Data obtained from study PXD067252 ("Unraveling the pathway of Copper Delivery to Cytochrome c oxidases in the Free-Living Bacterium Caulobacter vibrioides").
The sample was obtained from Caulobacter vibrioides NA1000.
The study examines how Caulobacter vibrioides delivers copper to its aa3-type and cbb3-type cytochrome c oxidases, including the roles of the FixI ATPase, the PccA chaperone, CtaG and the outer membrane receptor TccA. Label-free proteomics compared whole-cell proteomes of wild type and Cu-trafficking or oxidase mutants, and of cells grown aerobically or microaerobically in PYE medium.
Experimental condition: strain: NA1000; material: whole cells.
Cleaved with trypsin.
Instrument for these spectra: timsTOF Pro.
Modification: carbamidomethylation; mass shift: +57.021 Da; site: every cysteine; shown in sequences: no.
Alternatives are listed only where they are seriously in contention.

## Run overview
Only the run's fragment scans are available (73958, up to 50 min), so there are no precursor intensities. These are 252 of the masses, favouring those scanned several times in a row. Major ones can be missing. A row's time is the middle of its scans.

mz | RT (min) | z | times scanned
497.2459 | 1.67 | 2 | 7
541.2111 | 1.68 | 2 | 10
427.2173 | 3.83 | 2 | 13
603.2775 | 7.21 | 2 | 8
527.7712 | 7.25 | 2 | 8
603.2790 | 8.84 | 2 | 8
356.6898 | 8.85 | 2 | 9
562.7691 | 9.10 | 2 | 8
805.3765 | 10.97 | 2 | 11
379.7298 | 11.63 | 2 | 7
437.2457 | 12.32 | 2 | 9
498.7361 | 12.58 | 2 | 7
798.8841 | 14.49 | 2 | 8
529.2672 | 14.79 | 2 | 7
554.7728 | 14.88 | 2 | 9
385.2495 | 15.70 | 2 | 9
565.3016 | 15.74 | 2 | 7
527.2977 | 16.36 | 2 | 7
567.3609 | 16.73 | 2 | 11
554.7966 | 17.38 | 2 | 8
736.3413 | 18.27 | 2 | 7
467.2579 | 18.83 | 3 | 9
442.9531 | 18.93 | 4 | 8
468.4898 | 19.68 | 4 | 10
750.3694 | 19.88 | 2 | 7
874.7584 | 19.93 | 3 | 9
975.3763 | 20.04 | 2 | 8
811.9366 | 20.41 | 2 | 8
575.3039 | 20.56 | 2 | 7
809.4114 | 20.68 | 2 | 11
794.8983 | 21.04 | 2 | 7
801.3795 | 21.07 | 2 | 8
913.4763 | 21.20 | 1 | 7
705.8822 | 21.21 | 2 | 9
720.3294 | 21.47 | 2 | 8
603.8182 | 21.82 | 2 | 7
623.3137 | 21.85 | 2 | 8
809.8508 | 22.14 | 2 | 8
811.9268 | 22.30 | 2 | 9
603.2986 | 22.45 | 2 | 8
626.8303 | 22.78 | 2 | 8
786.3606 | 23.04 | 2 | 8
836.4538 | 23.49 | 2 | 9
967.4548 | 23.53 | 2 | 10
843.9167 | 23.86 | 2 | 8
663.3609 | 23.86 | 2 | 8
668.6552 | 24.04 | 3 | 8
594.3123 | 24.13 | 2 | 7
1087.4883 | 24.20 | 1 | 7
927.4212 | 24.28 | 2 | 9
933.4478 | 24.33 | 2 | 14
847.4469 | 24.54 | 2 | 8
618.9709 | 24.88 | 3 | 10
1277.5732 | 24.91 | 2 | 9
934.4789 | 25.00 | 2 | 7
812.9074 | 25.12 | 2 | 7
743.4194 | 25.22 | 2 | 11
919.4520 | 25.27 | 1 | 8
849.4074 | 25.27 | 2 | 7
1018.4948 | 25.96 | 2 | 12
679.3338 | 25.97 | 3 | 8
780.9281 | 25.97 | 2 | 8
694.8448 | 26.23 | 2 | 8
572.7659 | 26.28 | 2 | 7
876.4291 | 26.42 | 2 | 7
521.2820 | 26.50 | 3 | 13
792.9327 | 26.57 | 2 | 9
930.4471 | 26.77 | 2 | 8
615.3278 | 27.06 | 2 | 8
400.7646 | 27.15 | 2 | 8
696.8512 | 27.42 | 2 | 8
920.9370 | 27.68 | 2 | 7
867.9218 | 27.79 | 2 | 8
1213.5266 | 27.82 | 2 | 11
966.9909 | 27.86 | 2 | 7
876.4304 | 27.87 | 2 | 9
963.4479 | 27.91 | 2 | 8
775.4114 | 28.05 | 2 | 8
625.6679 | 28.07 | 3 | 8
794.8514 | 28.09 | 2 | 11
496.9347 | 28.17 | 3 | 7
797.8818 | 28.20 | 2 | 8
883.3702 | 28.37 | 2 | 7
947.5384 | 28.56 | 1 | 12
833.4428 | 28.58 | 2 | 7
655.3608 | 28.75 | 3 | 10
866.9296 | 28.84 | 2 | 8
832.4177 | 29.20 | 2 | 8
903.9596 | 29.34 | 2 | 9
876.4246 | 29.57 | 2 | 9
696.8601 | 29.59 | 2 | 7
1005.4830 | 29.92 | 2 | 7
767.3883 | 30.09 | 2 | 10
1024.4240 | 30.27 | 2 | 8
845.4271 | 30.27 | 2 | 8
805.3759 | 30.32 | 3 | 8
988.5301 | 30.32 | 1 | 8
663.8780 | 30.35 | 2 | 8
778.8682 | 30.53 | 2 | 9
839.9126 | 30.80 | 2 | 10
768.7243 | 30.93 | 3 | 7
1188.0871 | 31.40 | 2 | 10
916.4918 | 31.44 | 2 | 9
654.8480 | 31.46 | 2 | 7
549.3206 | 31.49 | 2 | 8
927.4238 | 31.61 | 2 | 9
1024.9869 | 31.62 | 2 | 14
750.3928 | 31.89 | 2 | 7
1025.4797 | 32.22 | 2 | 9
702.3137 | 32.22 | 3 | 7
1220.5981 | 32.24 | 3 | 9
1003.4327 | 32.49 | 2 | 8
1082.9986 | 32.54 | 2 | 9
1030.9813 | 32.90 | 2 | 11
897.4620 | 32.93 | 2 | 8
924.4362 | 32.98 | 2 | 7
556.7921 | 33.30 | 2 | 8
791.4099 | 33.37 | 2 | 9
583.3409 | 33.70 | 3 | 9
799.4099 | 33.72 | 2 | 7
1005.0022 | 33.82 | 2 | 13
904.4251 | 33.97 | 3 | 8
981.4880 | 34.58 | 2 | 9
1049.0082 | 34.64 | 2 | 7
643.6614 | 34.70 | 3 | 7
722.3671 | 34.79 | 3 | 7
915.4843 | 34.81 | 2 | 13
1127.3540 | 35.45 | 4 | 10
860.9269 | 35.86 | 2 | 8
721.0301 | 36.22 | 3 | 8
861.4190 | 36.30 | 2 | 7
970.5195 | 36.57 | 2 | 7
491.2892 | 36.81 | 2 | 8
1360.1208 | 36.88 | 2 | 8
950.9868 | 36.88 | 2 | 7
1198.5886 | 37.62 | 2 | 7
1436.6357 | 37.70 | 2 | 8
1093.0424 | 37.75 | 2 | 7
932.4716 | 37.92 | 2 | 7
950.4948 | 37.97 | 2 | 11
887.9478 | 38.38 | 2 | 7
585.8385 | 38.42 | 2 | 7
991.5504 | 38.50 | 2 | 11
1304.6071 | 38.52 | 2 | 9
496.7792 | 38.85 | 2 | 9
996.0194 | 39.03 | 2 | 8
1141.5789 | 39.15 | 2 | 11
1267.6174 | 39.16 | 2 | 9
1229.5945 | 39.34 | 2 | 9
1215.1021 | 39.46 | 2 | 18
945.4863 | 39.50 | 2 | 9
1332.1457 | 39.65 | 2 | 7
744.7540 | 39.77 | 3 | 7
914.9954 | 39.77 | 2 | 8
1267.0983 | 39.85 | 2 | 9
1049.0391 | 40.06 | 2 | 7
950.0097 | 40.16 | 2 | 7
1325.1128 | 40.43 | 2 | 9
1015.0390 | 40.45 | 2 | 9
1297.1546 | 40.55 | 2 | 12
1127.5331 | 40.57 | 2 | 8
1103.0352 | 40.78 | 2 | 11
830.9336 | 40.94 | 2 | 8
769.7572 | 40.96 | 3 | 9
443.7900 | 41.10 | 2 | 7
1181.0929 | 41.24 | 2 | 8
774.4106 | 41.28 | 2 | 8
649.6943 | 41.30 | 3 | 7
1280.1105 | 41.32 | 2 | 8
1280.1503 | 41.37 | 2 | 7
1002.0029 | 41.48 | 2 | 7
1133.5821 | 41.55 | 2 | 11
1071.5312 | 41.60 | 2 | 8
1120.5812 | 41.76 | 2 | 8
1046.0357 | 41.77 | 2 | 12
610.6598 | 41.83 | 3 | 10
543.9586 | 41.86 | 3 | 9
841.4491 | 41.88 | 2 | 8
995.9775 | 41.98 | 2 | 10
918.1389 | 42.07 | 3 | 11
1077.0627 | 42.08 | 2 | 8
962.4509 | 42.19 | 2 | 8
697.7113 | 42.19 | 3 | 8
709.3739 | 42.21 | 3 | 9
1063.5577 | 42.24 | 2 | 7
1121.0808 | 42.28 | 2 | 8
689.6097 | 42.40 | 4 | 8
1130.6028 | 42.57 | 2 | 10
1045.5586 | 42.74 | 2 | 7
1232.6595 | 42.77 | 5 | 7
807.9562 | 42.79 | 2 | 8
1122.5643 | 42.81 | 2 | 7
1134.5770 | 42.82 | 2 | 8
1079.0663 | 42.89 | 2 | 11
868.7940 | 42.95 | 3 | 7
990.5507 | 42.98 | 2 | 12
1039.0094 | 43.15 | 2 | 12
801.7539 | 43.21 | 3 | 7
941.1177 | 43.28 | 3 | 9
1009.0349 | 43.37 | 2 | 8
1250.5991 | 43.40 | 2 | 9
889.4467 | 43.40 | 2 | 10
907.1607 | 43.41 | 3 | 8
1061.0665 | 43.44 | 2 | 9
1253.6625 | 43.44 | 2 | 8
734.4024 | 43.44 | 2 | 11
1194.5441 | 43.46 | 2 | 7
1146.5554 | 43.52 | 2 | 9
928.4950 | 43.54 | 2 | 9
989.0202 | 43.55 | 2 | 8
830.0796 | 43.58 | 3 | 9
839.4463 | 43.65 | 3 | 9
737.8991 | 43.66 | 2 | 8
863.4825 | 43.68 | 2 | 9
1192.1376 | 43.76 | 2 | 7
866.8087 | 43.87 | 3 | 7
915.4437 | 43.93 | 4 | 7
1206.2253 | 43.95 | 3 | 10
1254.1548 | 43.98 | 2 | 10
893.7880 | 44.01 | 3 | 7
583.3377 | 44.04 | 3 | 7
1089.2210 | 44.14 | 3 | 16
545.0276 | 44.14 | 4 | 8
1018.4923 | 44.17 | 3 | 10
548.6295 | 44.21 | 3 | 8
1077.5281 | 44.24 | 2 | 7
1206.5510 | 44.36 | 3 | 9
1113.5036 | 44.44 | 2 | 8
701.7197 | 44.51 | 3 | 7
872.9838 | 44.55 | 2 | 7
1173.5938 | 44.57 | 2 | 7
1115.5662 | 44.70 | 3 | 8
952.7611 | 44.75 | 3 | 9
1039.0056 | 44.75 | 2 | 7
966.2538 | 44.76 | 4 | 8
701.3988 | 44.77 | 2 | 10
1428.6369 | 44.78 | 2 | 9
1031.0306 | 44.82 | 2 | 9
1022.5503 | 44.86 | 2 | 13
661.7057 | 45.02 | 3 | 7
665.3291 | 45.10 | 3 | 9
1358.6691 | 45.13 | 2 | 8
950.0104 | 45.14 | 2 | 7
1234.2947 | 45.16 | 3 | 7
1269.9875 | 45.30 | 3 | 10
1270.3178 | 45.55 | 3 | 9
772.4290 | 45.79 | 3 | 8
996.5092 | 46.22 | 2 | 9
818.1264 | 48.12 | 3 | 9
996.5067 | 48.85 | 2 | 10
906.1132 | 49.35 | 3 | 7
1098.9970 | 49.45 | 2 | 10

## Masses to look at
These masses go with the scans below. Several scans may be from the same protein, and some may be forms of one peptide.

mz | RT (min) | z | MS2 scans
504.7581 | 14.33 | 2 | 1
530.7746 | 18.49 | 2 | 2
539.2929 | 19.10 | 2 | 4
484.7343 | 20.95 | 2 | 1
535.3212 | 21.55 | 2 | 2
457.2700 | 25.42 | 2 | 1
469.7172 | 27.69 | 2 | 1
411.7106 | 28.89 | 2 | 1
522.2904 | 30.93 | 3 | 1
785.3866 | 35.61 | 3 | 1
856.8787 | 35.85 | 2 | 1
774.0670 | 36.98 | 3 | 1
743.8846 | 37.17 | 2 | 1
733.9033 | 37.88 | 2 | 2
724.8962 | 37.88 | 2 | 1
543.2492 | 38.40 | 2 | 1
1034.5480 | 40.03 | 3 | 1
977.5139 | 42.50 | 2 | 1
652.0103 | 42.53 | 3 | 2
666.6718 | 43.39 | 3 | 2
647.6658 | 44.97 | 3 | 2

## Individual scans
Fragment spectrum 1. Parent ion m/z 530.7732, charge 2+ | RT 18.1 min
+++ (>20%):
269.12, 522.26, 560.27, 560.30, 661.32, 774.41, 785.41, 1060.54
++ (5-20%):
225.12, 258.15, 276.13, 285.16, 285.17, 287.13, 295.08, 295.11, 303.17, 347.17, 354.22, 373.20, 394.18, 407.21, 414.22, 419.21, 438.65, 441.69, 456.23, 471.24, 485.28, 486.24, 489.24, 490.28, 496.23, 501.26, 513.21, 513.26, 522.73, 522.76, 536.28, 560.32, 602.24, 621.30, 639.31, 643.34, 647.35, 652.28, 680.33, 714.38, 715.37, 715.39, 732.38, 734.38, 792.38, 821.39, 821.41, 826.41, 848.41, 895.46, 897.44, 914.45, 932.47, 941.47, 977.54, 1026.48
Peaks accounted for: 661.32 (y6), 774.41 (y7), 560.27 (y5), 522.26 (precursor-NH3++), 269.12 (b4-H2O), 914.45 (y9-H2O), 489.24 (y4), 501.26 (b6), 932.47 (y9), 303.17 (y2), 287.13 (b4), 373.20 (int(SALT)), 414.22 (y8-H2O++), 285.17 (y2-H2O), 643.34 (b8)
Peptide call: GASALTAADQR
Posterior probability: 99%

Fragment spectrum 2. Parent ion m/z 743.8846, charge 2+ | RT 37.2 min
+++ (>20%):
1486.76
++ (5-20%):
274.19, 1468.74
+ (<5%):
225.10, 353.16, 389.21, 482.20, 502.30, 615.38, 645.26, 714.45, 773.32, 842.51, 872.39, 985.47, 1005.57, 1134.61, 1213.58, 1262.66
Peaks accounted for: nothing assigned
Peptide call: unassigned

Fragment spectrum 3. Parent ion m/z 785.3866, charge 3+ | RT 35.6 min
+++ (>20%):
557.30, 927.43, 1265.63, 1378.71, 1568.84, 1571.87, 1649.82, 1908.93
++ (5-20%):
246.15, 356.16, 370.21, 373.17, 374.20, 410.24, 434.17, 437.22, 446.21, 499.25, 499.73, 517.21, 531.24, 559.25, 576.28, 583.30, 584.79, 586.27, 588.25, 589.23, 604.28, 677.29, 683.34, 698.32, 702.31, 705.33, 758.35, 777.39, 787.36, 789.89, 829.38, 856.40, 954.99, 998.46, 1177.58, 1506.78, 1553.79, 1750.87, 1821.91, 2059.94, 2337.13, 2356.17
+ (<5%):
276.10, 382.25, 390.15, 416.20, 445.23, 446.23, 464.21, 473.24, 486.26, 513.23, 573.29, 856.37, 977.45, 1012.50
Peaks accounted for: 1265.63 (y13), 1378.71 (y14), 1908.93 (b21), 1649.82 (y17), 927.43 (y9), 1750.87 (y18), 998.46 (y10), 1821.91 (y19), 698.32 (y6), 583.30 (y5), 856.40 (y8), 576.28 (y12-NH3++), 410.24 (int(PGLAA)), 499.73 (y10++), 789.89 (y16++), 604.28 (b7), 446.21 (b5), 954.99 (y20++), 705.33 (b8), 829.38 (b10-H2O), 1177.58 (precursor++), 586.27 (b7-H2O), 758.35 (b9-H2O), 584.79 (y12++), 373.17 (int(TAAE)), 246.15 (y2), 276.10 (int(SGM)), 464.21 (y9++), 446.23 (y4)
Peptide call: VASGMSATAAEIPGLAASADHAEAR
Posterior probability: 99%

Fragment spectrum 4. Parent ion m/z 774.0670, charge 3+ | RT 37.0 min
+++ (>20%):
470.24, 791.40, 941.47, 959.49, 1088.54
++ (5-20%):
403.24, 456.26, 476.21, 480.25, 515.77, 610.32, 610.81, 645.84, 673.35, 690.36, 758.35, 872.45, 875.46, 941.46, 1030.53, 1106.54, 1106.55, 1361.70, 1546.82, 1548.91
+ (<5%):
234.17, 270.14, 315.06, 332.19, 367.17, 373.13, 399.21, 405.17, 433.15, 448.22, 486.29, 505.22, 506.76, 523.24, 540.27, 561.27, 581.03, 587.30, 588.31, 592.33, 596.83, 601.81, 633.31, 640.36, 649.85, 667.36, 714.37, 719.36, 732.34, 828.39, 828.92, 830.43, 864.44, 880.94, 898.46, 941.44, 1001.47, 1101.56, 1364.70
Peaks accounted for: 959.49 (b9), 941.47 (b9-H2O), 1088.54 (b10-H2O), 791.40 (y9), 480.25 (b9++), 1106.55 (b10), 645.84 (b12++), 690.36 (y8), 610.81 (b11++ M+1), 1361.70 (b13), 610.32 (b11++), 515.77 (y12++), 456.26 (b4), 872.45 (b8), 1030.53 (y12), 403.24 (int(FLAA)), 506.76 (y12-H2O++), 1101.56 (y13), 433.15 (int(ESTD)), 270.14 (int(PAT)), 864.44 (b18-NH3++), 830.43 (y18-NH3++), 601.81 (b11-NH3++), 880.94 (y19-NH3++)
Peptide call: RAVESTDLSFLAAPATGGSVGASR
Posterior probability: 90%

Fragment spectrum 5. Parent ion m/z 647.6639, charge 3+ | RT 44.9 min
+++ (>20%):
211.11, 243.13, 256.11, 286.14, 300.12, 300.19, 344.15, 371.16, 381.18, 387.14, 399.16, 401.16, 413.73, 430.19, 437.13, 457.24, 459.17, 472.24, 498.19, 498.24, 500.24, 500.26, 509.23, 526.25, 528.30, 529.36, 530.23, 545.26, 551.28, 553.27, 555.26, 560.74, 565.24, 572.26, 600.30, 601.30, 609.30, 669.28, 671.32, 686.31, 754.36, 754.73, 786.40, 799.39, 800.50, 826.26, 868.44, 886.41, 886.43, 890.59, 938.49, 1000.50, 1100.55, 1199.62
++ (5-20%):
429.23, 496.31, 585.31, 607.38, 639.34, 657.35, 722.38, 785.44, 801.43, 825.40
Peaks accounted for: 1100.55 (y10), 459.17 (int(DDVE)), 555.26 (y5), 799.39 (y7), 1199.62 (y11), 401.16 (b4), 286.14 (b3), 886.43 (y8), 686.31 (y6), 498.24 (y4), 500.26 (y9++), 472.24 (a5), 500.24 (b5), 669.28 (y6-NH3), 344.15 (int(IDD))
Peptide call: GIDDVEIVTLSIMGGEHR
Posterior probability: 99%

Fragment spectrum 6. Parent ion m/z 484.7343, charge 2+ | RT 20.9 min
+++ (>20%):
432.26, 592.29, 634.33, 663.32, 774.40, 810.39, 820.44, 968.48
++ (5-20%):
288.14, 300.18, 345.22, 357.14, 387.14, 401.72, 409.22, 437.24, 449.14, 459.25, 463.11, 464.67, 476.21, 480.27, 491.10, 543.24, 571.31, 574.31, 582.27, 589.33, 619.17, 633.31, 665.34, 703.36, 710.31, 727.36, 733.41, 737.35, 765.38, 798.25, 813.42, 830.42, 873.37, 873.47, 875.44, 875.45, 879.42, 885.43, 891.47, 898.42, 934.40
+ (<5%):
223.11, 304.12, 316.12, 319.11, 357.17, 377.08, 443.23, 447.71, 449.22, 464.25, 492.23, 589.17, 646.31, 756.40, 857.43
Peaks accounted for: 592.29 (y5), 663.32 (y6), 810.39 (y7), 432.26 (y4), 345.22 (y3), 288.14 (b3-H2O), 879.42 (y8-H2O), 449.22 (y8++), 319.11 (int(ACS))
Peptide call: ASFACSAVR
Posterior probability: 99%

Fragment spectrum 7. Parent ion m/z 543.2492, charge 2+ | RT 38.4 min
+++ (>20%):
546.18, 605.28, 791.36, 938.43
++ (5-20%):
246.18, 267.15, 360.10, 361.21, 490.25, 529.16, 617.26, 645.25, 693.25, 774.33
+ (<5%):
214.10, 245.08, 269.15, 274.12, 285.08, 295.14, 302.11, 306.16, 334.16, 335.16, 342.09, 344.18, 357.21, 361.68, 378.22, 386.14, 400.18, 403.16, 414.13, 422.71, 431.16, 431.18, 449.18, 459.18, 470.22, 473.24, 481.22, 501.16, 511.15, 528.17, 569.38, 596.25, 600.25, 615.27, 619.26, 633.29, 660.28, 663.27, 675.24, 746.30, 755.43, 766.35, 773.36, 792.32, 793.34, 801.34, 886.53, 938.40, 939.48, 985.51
Peaks accounted for: 791.36 (y6), 605.28 (y5), 938.43 (y7), 546.18 (int(WDED)), 267.15 (a2), 490.25 (y4), 360.10 (int(DED)), 361.21 (y3), 774.33 (y6-NH3), 246.18 (y2), 449.18 (int(FWD)), 295.14 (b2), 431.16 (int(WDE)), 302.11 (int(WD)), 344.18 (y3-NH3), 245.08 (int(DE)), 274.12 (int(WD-CO)), 481.22 (b3), 596.25 (b4), 342.09 (int(DED-H2O))
Peptide call: FFWDEDVK
Posterior probability: 99%

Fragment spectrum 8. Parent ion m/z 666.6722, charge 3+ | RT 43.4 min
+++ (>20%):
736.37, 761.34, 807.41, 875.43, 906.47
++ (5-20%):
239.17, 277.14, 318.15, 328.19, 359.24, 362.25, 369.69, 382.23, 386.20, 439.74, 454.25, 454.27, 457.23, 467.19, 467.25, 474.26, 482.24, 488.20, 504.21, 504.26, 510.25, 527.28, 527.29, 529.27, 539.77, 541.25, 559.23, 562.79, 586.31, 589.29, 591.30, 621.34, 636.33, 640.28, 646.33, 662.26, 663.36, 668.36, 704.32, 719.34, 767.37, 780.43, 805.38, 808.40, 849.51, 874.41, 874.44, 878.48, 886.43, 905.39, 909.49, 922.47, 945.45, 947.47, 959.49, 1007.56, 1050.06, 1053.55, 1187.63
Peaks accounted for: 807.41 (b7), 761.34 (y7), 906.47 (b8), 736.37 (b6), 1053.55 (b9), 704.32 (y6), 474.26 (y4), 527.28 (b9++), 945.45 (y9), 277.14 (b2-NH3), 589.29 (y5), 878.48 (a8), 621.34 (b5), 562.79 (b10++), 457.23 (y4-NH3), 719.34 (b6-NH3), 504.26 (b4-H2O), 874.41 (y8), 359.24 (y3)
Peptide call: RHDLVDAVFALGDDDLAR
Posterior probability: 99%

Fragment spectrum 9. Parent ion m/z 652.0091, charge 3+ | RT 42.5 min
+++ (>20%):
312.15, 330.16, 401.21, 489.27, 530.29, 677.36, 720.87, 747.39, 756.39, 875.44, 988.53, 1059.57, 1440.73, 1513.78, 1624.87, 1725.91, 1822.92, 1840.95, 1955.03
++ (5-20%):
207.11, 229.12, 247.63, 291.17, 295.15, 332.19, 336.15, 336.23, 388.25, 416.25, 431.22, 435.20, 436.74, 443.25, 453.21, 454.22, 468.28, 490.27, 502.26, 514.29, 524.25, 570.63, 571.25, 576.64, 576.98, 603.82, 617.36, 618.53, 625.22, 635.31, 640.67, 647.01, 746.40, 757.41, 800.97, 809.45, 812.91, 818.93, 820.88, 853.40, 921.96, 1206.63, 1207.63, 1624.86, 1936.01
Peaks accounted for: 1725.91 (y16), 1840.95 (y17), 1440.73 (y13), 756.39 (y14++), 988.53 (y9), 875.44 (y8), 312.15 (b3-H2O), 720.87 (y13++), 1822.92 (y17-H2O), 747.39 (y14-H2O++), 489.27 (y5), 330.16 (b3), 1059.57 (y10), 530.29 (y10++), 677.36 (y12++), 401.21 (int(DTLA)), 1624.86 (y15), 1206.63 (y11), 617.36 (y6), 746.40 (y7), 229.12 (b2), 603.82 (y11++), 443.25 (b4), 291.17 (y3), 514.29 (b5), 332.19 (int(FAI))
Peptide call: LDTLASFFAIEEKPTGSK
Posterior probability: 99%

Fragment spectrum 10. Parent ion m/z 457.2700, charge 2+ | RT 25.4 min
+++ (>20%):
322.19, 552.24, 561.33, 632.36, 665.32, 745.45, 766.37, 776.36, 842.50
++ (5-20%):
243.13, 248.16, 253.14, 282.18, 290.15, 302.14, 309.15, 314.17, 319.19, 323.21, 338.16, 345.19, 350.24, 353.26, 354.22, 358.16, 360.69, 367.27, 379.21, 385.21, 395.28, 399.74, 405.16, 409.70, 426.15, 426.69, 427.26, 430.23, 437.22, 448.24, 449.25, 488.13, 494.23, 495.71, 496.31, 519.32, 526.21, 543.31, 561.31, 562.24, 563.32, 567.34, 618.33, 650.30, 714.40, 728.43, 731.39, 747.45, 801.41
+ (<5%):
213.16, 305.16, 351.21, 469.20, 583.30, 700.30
Peaks accounted for: 632.36 (y6), 745.45 (y7), 561.33 (y5), 842.50 (y8), 319.19 (y3), 282.18 (b3), 385.21 (int(AIEA)), 427.26 (int(LAIE)), 248.16 (y2), 543.31 (y5-H2O), 448.24 (y4), 430.23 (y4-H2O), 302.14 (int(EAT)), 728.43 (y7-NH3)
Peptide call: APLAIEATK
Posterior probability: 99%

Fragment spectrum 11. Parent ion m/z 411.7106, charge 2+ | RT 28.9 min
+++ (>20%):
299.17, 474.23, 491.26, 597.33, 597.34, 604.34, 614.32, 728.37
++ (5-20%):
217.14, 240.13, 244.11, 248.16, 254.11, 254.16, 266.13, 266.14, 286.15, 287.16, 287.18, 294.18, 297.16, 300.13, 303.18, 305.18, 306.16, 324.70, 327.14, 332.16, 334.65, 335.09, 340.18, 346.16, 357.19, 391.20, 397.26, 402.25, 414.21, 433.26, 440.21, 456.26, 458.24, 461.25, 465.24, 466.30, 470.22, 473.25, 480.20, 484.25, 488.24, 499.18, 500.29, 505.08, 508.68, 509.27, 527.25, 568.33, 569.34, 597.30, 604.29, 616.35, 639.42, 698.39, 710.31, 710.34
Peaks accounted for: 604.34 (y5), 491.26 (y4), 474.23 (y4-NH3), 305.18 (y3), 473.25 (y4-H2O), 248.16 (y2), 332.16 (b3), 357.19 (int(IWG))
Peptide call: SMIWGTK
Posterior probability: 98%

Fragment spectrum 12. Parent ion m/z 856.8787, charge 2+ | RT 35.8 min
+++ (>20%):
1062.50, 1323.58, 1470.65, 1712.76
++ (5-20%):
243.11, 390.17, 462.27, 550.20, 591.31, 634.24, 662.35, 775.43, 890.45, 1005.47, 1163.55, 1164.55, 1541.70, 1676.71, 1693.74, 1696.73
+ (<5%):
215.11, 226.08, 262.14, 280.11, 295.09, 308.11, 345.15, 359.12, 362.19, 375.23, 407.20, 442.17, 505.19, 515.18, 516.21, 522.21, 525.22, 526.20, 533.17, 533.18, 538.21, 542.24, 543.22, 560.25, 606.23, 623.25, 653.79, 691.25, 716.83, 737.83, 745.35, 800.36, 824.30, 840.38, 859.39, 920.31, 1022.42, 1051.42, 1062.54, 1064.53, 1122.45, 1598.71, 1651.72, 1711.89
Peaks accounted for: 1712.76 (precursor), 1323.58 (y12), 1062.50 (y10), 1470.65 (y13), 662.35 (y6), 243.11 (b3), 462.27 (y4), 390.17 (b4), 890.45 (y8), 591.31 (y5), 1163.55 (y11), 1541.70 (y14), 1005.47 (y9), 550.20 (b5), 634.24 (b6-NH3), 775.43 (y7), 1598.71 (y15), 375.23 (y3), 533.18 (b5-NH3), 308.11 (int(FC)), 920.31 (b9-H2O), 215.11 (a3), 1122.45 (b11), 1051.42 (b10), 522.21 (a5), 653.79 (y12-NH3++), 280.11 (int(FC-CO)), 691.25 (b7-NH3)
Peptide call: NGAFCTGDDLAESLSR
Posterior probability: 99%

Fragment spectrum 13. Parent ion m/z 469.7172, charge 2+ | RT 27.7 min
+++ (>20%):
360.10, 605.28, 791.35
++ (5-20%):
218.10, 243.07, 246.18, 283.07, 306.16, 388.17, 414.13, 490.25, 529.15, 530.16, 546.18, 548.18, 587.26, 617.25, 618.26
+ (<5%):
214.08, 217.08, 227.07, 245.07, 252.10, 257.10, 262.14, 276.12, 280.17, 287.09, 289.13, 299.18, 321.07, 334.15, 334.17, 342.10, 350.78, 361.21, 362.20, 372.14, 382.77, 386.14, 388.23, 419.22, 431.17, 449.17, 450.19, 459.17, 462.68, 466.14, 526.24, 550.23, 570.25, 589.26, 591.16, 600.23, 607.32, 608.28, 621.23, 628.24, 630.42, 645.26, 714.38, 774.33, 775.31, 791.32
Compared with scan 7, this peptide measures about 147.06 Da lighter. Recurring here: scan 7's y2, y3, y4, y5 and y6. Shifted by that mass: scan 7's b3 to 334.15 (b2 here), b4 to 449.17 (b3 here).
Peaks accounted for: 605.28 (y5), 791.35 (y6), 360.10 (int(DED)), 306.16 (a2), 490.25 (y4), 246.18 (y2), 546.18 (int(WDED)), 587.26 (y5-H2O), 449.17 (b3), 227.07 (int(DE-H2O)), 361.21 (y3), 431.17 (b3-H2O), 245.07 (int(DE)), 774.33 (y6-NH3), 334.15 (b2)
Peptide call: FWDEDVK
Posterior probability: 98%

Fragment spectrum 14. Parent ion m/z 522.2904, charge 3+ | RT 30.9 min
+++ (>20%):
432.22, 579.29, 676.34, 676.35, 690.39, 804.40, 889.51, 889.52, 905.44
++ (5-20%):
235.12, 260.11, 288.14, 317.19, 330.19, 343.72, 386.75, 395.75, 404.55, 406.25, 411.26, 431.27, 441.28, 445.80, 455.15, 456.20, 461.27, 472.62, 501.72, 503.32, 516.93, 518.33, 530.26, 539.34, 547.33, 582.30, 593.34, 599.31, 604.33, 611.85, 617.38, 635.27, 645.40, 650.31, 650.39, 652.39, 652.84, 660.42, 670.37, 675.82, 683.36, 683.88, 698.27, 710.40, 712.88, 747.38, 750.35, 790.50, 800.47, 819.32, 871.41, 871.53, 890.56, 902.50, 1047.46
Peaks accounted for: 676.34 (y6), 579.29 (y5), 432.22 (y4), 889.52 (b9), 804.40 (y8), 905.44 (y9), 747.38 (y7), 547.33 (b5), 235.12 (int(PH)), 317.19 (y3), 800.47 (b8-H2O), 683.36 (y13++), 660.42 (b6)
Peptide call: AKPHLLTGAPFDAAR
Posterior probability: 99%

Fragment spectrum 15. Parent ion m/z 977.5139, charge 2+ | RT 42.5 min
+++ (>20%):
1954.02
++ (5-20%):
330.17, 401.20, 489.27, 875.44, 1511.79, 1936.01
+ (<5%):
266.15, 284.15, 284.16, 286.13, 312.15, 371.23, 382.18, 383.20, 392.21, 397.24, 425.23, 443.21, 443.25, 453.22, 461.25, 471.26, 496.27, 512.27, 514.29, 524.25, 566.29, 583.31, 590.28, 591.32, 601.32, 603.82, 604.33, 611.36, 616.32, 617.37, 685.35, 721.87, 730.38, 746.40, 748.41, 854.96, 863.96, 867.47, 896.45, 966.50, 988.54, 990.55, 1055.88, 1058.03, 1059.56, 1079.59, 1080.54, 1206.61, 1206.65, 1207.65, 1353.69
Same neutral mass as scan 9, in a different charge state and at about the same time. The peaks in common include scan 9's y5, y6, y7, y8, y9, y10, y11 and y11++.
Peaks accounted for: 1954.02 (precursor), 489.27 (y5), 875.44 (y8), 1511.79 (y14), 330.17 (b3), 401.20 (int(DTLA)), 312.15 (b3-H2O), 988.54 (y9), 1059.56 (y10), 514.29 (b5), 966.50 (b9), 601.32 (b6), 1207.65 (y11 M+1), 746.40 (y7), 1206.65 (y11), 1079.59 (b10), 1353.69 (y12), 730.38 (b7-H2O), 496.27 (b5-H2O), 453.22 (int(ASFF)), 443.25 (b4), 443.21 (int(AIEE)), 583.31 (b6-H2O), 425.23 (b4-H2O), 471.26 (y5-H2O), 617.37 (y6), 392.21 (y4), 603.82 (y11++), 382.18 (int(SFF))
Peptide call: LDTLASFFAIEEKPTGSK
Posterior probability: 99%

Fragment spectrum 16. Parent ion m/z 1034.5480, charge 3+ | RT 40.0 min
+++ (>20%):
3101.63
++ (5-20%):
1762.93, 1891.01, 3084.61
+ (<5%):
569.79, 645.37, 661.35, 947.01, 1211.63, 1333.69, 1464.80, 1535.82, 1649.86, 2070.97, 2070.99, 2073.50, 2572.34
Peaks accounted for: 3101.63 (precursor), 1891.01 (b18), 1762.93 (b17), 1649.86 (b16), 1211.63 (y14), 1464.80 (b14), 1333.69 (b13-H2O), 661.35 (y15-H2O++), 1535.82 (b15)
Peptide call: KAGEEGLAPHFITIANIQPADGGAVIAAGNAK
Posterior probability: 60%

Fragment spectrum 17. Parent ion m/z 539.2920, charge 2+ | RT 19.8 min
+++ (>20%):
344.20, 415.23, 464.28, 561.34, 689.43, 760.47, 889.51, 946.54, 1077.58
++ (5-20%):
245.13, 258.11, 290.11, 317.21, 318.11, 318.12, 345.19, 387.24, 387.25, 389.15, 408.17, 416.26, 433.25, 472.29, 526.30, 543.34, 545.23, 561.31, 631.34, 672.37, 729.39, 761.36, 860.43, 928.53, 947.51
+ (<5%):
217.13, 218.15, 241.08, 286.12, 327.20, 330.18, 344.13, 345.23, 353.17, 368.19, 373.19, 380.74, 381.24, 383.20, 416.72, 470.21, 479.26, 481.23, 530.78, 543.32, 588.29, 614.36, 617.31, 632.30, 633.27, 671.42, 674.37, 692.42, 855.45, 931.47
Peaks accounted for: 946.54 (y9), 561.34 (y5), 1077.58 (precursor), 689.43 (y6), 760.47 (y7), 464.28 (y4), 889.51 (y8), 860.43 (b8), 389.15 (b4), 318.11 (b3), 472.29 (int(KPFV)), 258.11 (int(GEA)), 317.21 (y3), 245.13 (int(PF)), 761.36 (b7), 290.11 (a3), 928.53 (y9-H2O), 218.15 (y2), 380.74 (y7++), 530.78 (precursor-NH3++), 931.47 (b9)
Peptide call: MGEAKPFVAK
Posterior probability: 99%

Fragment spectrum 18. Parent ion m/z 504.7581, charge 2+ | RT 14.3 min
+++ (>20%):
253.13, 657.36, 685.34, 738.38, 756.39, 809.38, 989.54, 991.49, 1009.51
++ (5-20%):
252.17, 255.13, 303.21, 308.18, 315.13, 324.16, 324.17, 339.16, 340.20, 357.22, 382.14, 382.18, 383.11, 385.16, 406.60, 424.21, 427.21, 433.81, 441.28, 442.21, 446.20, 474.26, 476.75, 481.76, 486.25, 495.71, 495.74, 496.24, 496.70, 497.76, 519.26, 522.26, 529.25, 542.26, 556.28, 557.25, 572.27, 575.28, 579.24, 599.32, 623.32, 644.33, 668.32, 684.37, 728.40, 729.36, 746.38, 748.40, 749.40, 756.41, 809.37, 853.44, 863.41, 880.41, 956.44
Peaks accounted for: 756.39 (b8), 253.13 (y2), 809.38 (y8), 685.34 (b7), 738.38 (b8-H2O), 657.36 (a7), 880.41 (y9), 324.17 (y3), 496.24 (precursor-NH3++), 623.32 (y6), 572.27 (b6), 728.40 (a8), 668.32 (b7-NH3), 495.74 (precursor-H2O++), 853.44 (b9)
Peptide call: KAGEEGLAPH
Posterior probability: 99%

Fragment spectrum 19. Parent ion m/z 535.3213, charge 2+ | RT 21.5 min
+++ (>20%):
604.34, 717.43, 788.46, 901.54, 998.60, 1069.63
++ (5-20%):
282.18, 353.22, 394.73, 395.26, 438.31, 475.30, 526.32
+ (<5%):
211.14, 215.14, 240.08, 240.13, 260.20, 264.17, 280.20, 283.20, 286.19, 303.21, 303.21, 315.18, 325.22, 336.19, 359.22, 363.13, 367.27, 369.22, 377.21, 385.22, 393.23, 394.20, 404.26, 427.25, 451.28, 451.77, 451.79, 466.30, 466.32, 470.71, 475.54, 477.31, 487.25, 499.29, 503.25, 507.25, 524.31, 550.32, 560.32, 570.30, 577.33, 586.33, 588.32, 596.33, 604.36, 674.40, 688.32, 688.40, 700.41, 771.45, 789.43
Relative to scan 10, the neutral mass is about 156.10 Da heavier. The peaks in common include that scan's b3. Shifted by that mass: scan 10's y2 to 404.26 (y3 here), y3 to 475.30 (y4 here), y4 to 604.34 (y5 here), y5 to 717.43 (y6 here), y6 to 788.46 (y7 here).
Peaks accounted for: 788.46 (y7), 998.60 (y9), 604.34 (y5), 1069.63 (precursor), 717.43 (y6), 901.54 (y8), 475.30 (y4), 353.22 (b4), 282.18 (b3), 526.32 (precursor-H2O++), 394.73 (y7++), 438.31 (a5), 395.26 (int(PLAI)), 586.33 (y5-H2O), 771.45 (y7-NH3), 466.30 (b5), 404.26 (y3), 524.31 (int(PLAIE)), 264.17 (b3-H2O), 325.22 (a4), 451.28 (y8++), 303.21 (y2), 286.19 (y2-NH3), 427.25 (int(LAIE)), 577.33 (b6-H2O), 359.22 (y6++), 700.41 (y6-NH3), 211.14 (int(PL))
Peptide call: APLAIEATKR
Posterior probability: 99%

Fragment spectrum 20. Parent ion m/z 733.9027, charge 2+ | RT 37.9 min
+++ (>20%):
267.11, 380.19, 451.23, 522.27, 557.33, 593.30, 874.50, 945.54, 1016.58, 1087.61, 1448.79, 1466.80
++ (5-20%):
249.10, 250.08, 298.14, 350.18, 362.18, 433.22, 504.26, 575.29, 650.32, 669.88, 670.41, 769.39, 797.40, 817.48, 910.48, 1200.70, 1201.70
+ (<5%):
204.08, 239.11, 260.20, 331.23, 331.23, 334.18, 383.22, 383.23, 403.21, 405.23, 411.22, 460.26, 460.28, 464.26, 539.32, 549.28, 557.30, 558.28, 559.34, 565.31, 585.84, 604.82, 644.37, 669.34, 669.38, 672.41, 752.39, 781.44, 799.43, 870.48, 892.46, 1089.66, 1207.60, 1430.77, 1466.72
Peaks accounted for: 1466.80 (precursor), 557.33 (y5), 380.19 (b3), 267.11 (b2), 874.50 (y8), 522.27 (b5), 451.23 (b4), 1016.58 (y10), 593.30 (b6), 1087.61 (y11), 945.54 (y9), 910.48 (b9), 362.18 (b3-H2O), 797.40 (b8), 433.22 (b4-H2O), 670.41 (y6), 249.10 (b2-H2O), 504.26 (b5-H2O), 817.48 (y7), 650.32 (b7), 769.39 (a8), 1200.70 (y12), 298.14 (int(PEA)), 575.29 (b6-H2O), 1207.60 (b12), 669.38 (y13++), 892.46 (b9-H2O), 460.28 (y4), 539.32 (y5-H2O), 565.31 (a6), 411.22 (int(LPEA)), 239.11 (a2), 331.23 (y3), 260.20 (y2)
Peptide call: EHLAAAGFLPEALK
Posterior probability: 99%

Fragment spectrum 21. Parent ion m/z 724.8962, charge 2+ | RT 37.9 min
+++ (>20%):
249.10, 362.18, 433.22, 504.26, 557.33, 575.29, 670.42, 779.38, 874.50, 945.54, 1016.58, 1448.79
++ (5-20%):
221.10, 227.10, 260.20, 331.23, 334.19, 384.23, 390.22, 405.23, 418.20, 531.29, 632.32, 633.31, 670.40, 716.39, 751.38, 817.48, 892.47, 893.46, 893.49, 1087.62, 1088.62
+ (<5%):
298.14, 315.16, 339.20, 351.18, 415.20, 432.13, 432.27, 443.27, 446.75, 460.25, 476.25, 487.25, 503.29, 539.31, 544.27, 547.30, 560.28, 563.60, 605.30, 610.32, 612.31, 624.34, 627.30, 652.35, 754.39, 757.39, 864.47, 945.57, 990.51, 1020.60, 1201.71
Compared with scan 20, this peptide measures about 18.01 Da lighter. Recurring here: scan 20's y3, y5, y6, y7, y8, y9, y10 and y11. Shifted by that mass: scan 20's b2 to 249.10, b3 to 362.18, b4 to 433.22, b5 to 504.26, b6 to 575.29.
Peaks accounted for: 433.22 (b4), 557.33 (y5), 362.18 (b3), 1448.79 (precursor), 504.26 (b5), 945.54 (y9), 874.50 (y8), 575.29 (b6), 249.10 (b2), 1016.58 (y10), 779.38 (b8), 670.42 (y6), 1088.62 (y11 M+1), 1087.62 (y11), 817.48 (y7), 892.47 (b9), 221.10 (a2), 227.10 (int(PE)), 331.23 (y3), 632.32 (b7), 716.39 (precursor-NH3++), 405.23 (a4), 334.19 (a3), 260.20 (y2), 864.47 (a9), 298.14 (int(PEA)), 415.20 (b4-H2O), 487.25 (int(FLPE)), 547.30 (a6), 539.31 (y5-H2O)
Peptide call: (pyro)-EHLAAAGFLPEALK
Posterior probability: 70%

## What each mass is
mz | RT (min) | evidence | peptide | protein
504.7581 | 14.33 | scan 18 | KAGEEGLAPH | glyS
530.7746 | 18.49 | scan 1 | GASALTAADQR | S-adenosylmethionine-dependent methyltransferase (A0A0H3CDB0)
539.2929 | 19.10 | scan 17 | MGEAKPFVAK | glyS
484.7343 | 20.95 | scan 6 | ASFACSAVR | Enoyl-CoA hydratase/isomerase (A0A0H3CBM9)
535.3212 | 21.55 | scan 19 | APLAIEATKR | Enoyl-CoA hydratase/isomerase (A0A0H3CBM9)
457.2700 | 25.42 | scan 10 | APLAIEATK | Enoyl-CoA hydratase/isomerase (A0A0H3CBM9)
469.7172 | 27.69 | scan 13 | FWDEDVK | glyS
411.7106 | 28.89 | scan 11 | SMIWGTK | glyS
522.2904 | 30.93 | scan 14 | AKPHLLTGAPFDAAR | Enoyl-CoA hydratase/isomerase (A0A0H3CBM9)
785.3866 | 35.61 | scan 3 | VASGMSATAAEIPGLAASADHAEAR | Enoyl-CoA hydratase/isomerase (A0A0H3CBM9)
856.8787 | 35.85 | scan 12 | NGAFCTGDDLAESLSR | Enoyl-CoA hydratase/isomerase (A0A0H3CBM9)
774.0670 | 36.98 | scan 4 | RAVESTDLSFLAAPATGGSVGASR | S-adenosylmethionine-dependent methyltransferase (A0A0H3CDB0)
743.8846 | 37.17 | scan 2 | not assigned | -
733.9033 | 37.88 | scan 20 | EHLAAAGFLPEALK | glyS
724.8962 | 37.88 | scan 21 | (pyro)-EHLAAAGFLPEALK (uncertain) | glyS, if the peptide is right
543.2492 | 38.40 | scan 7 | FFWDEDVK | glyS
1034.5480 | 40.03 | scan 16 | KAGEEGLAPHFITIANIQPADGGAVIAAGNAK (uncertain) | glyS, if the peptide is right
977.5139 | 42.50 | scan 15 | LDTLASFFAIEEKPTGSK | glyS
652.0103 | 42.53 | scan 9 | LDTLASFFAIEEKPTGSK | glyS
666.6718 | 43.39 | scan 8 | RHDLVDAVFALGDDDLAR | glyS
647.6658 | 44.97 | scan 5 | GIDDVEIVTLSIMGGEHR | Glutathione S-transferase (A0A0H3CBC9)

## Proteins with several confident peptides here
- Scans 1 and 4: 2 peptides of S-adenosylmethionine-dependent methyltransferase (CCNA_03449, A0A0H3CDB0). These scans cover residues 302-312 and 417-440 of its 510 residues.
- Scans 3, 6, 10, 12, 14 and 19: 6 peptides of Enoyl-CoA hydratase/isomerase (CCNA_03180, A0A0H3CBM9). These scans cover residues 54-69, 123-131, 150-164 and 195-229 of its 243 residues.
- Scans 7, 8, 9, 11, 13, 15, 17, 18 and 20: 8 peptides of Glycine--tRNA ligase beta subunit (glyS, A0A0H3C804). These scans cover residues 31-44, 134-140, 179-188, 279-288, 321-328, 447-464 and 543-560 of its 692 residues. Scans 16 and 21 may belong here too.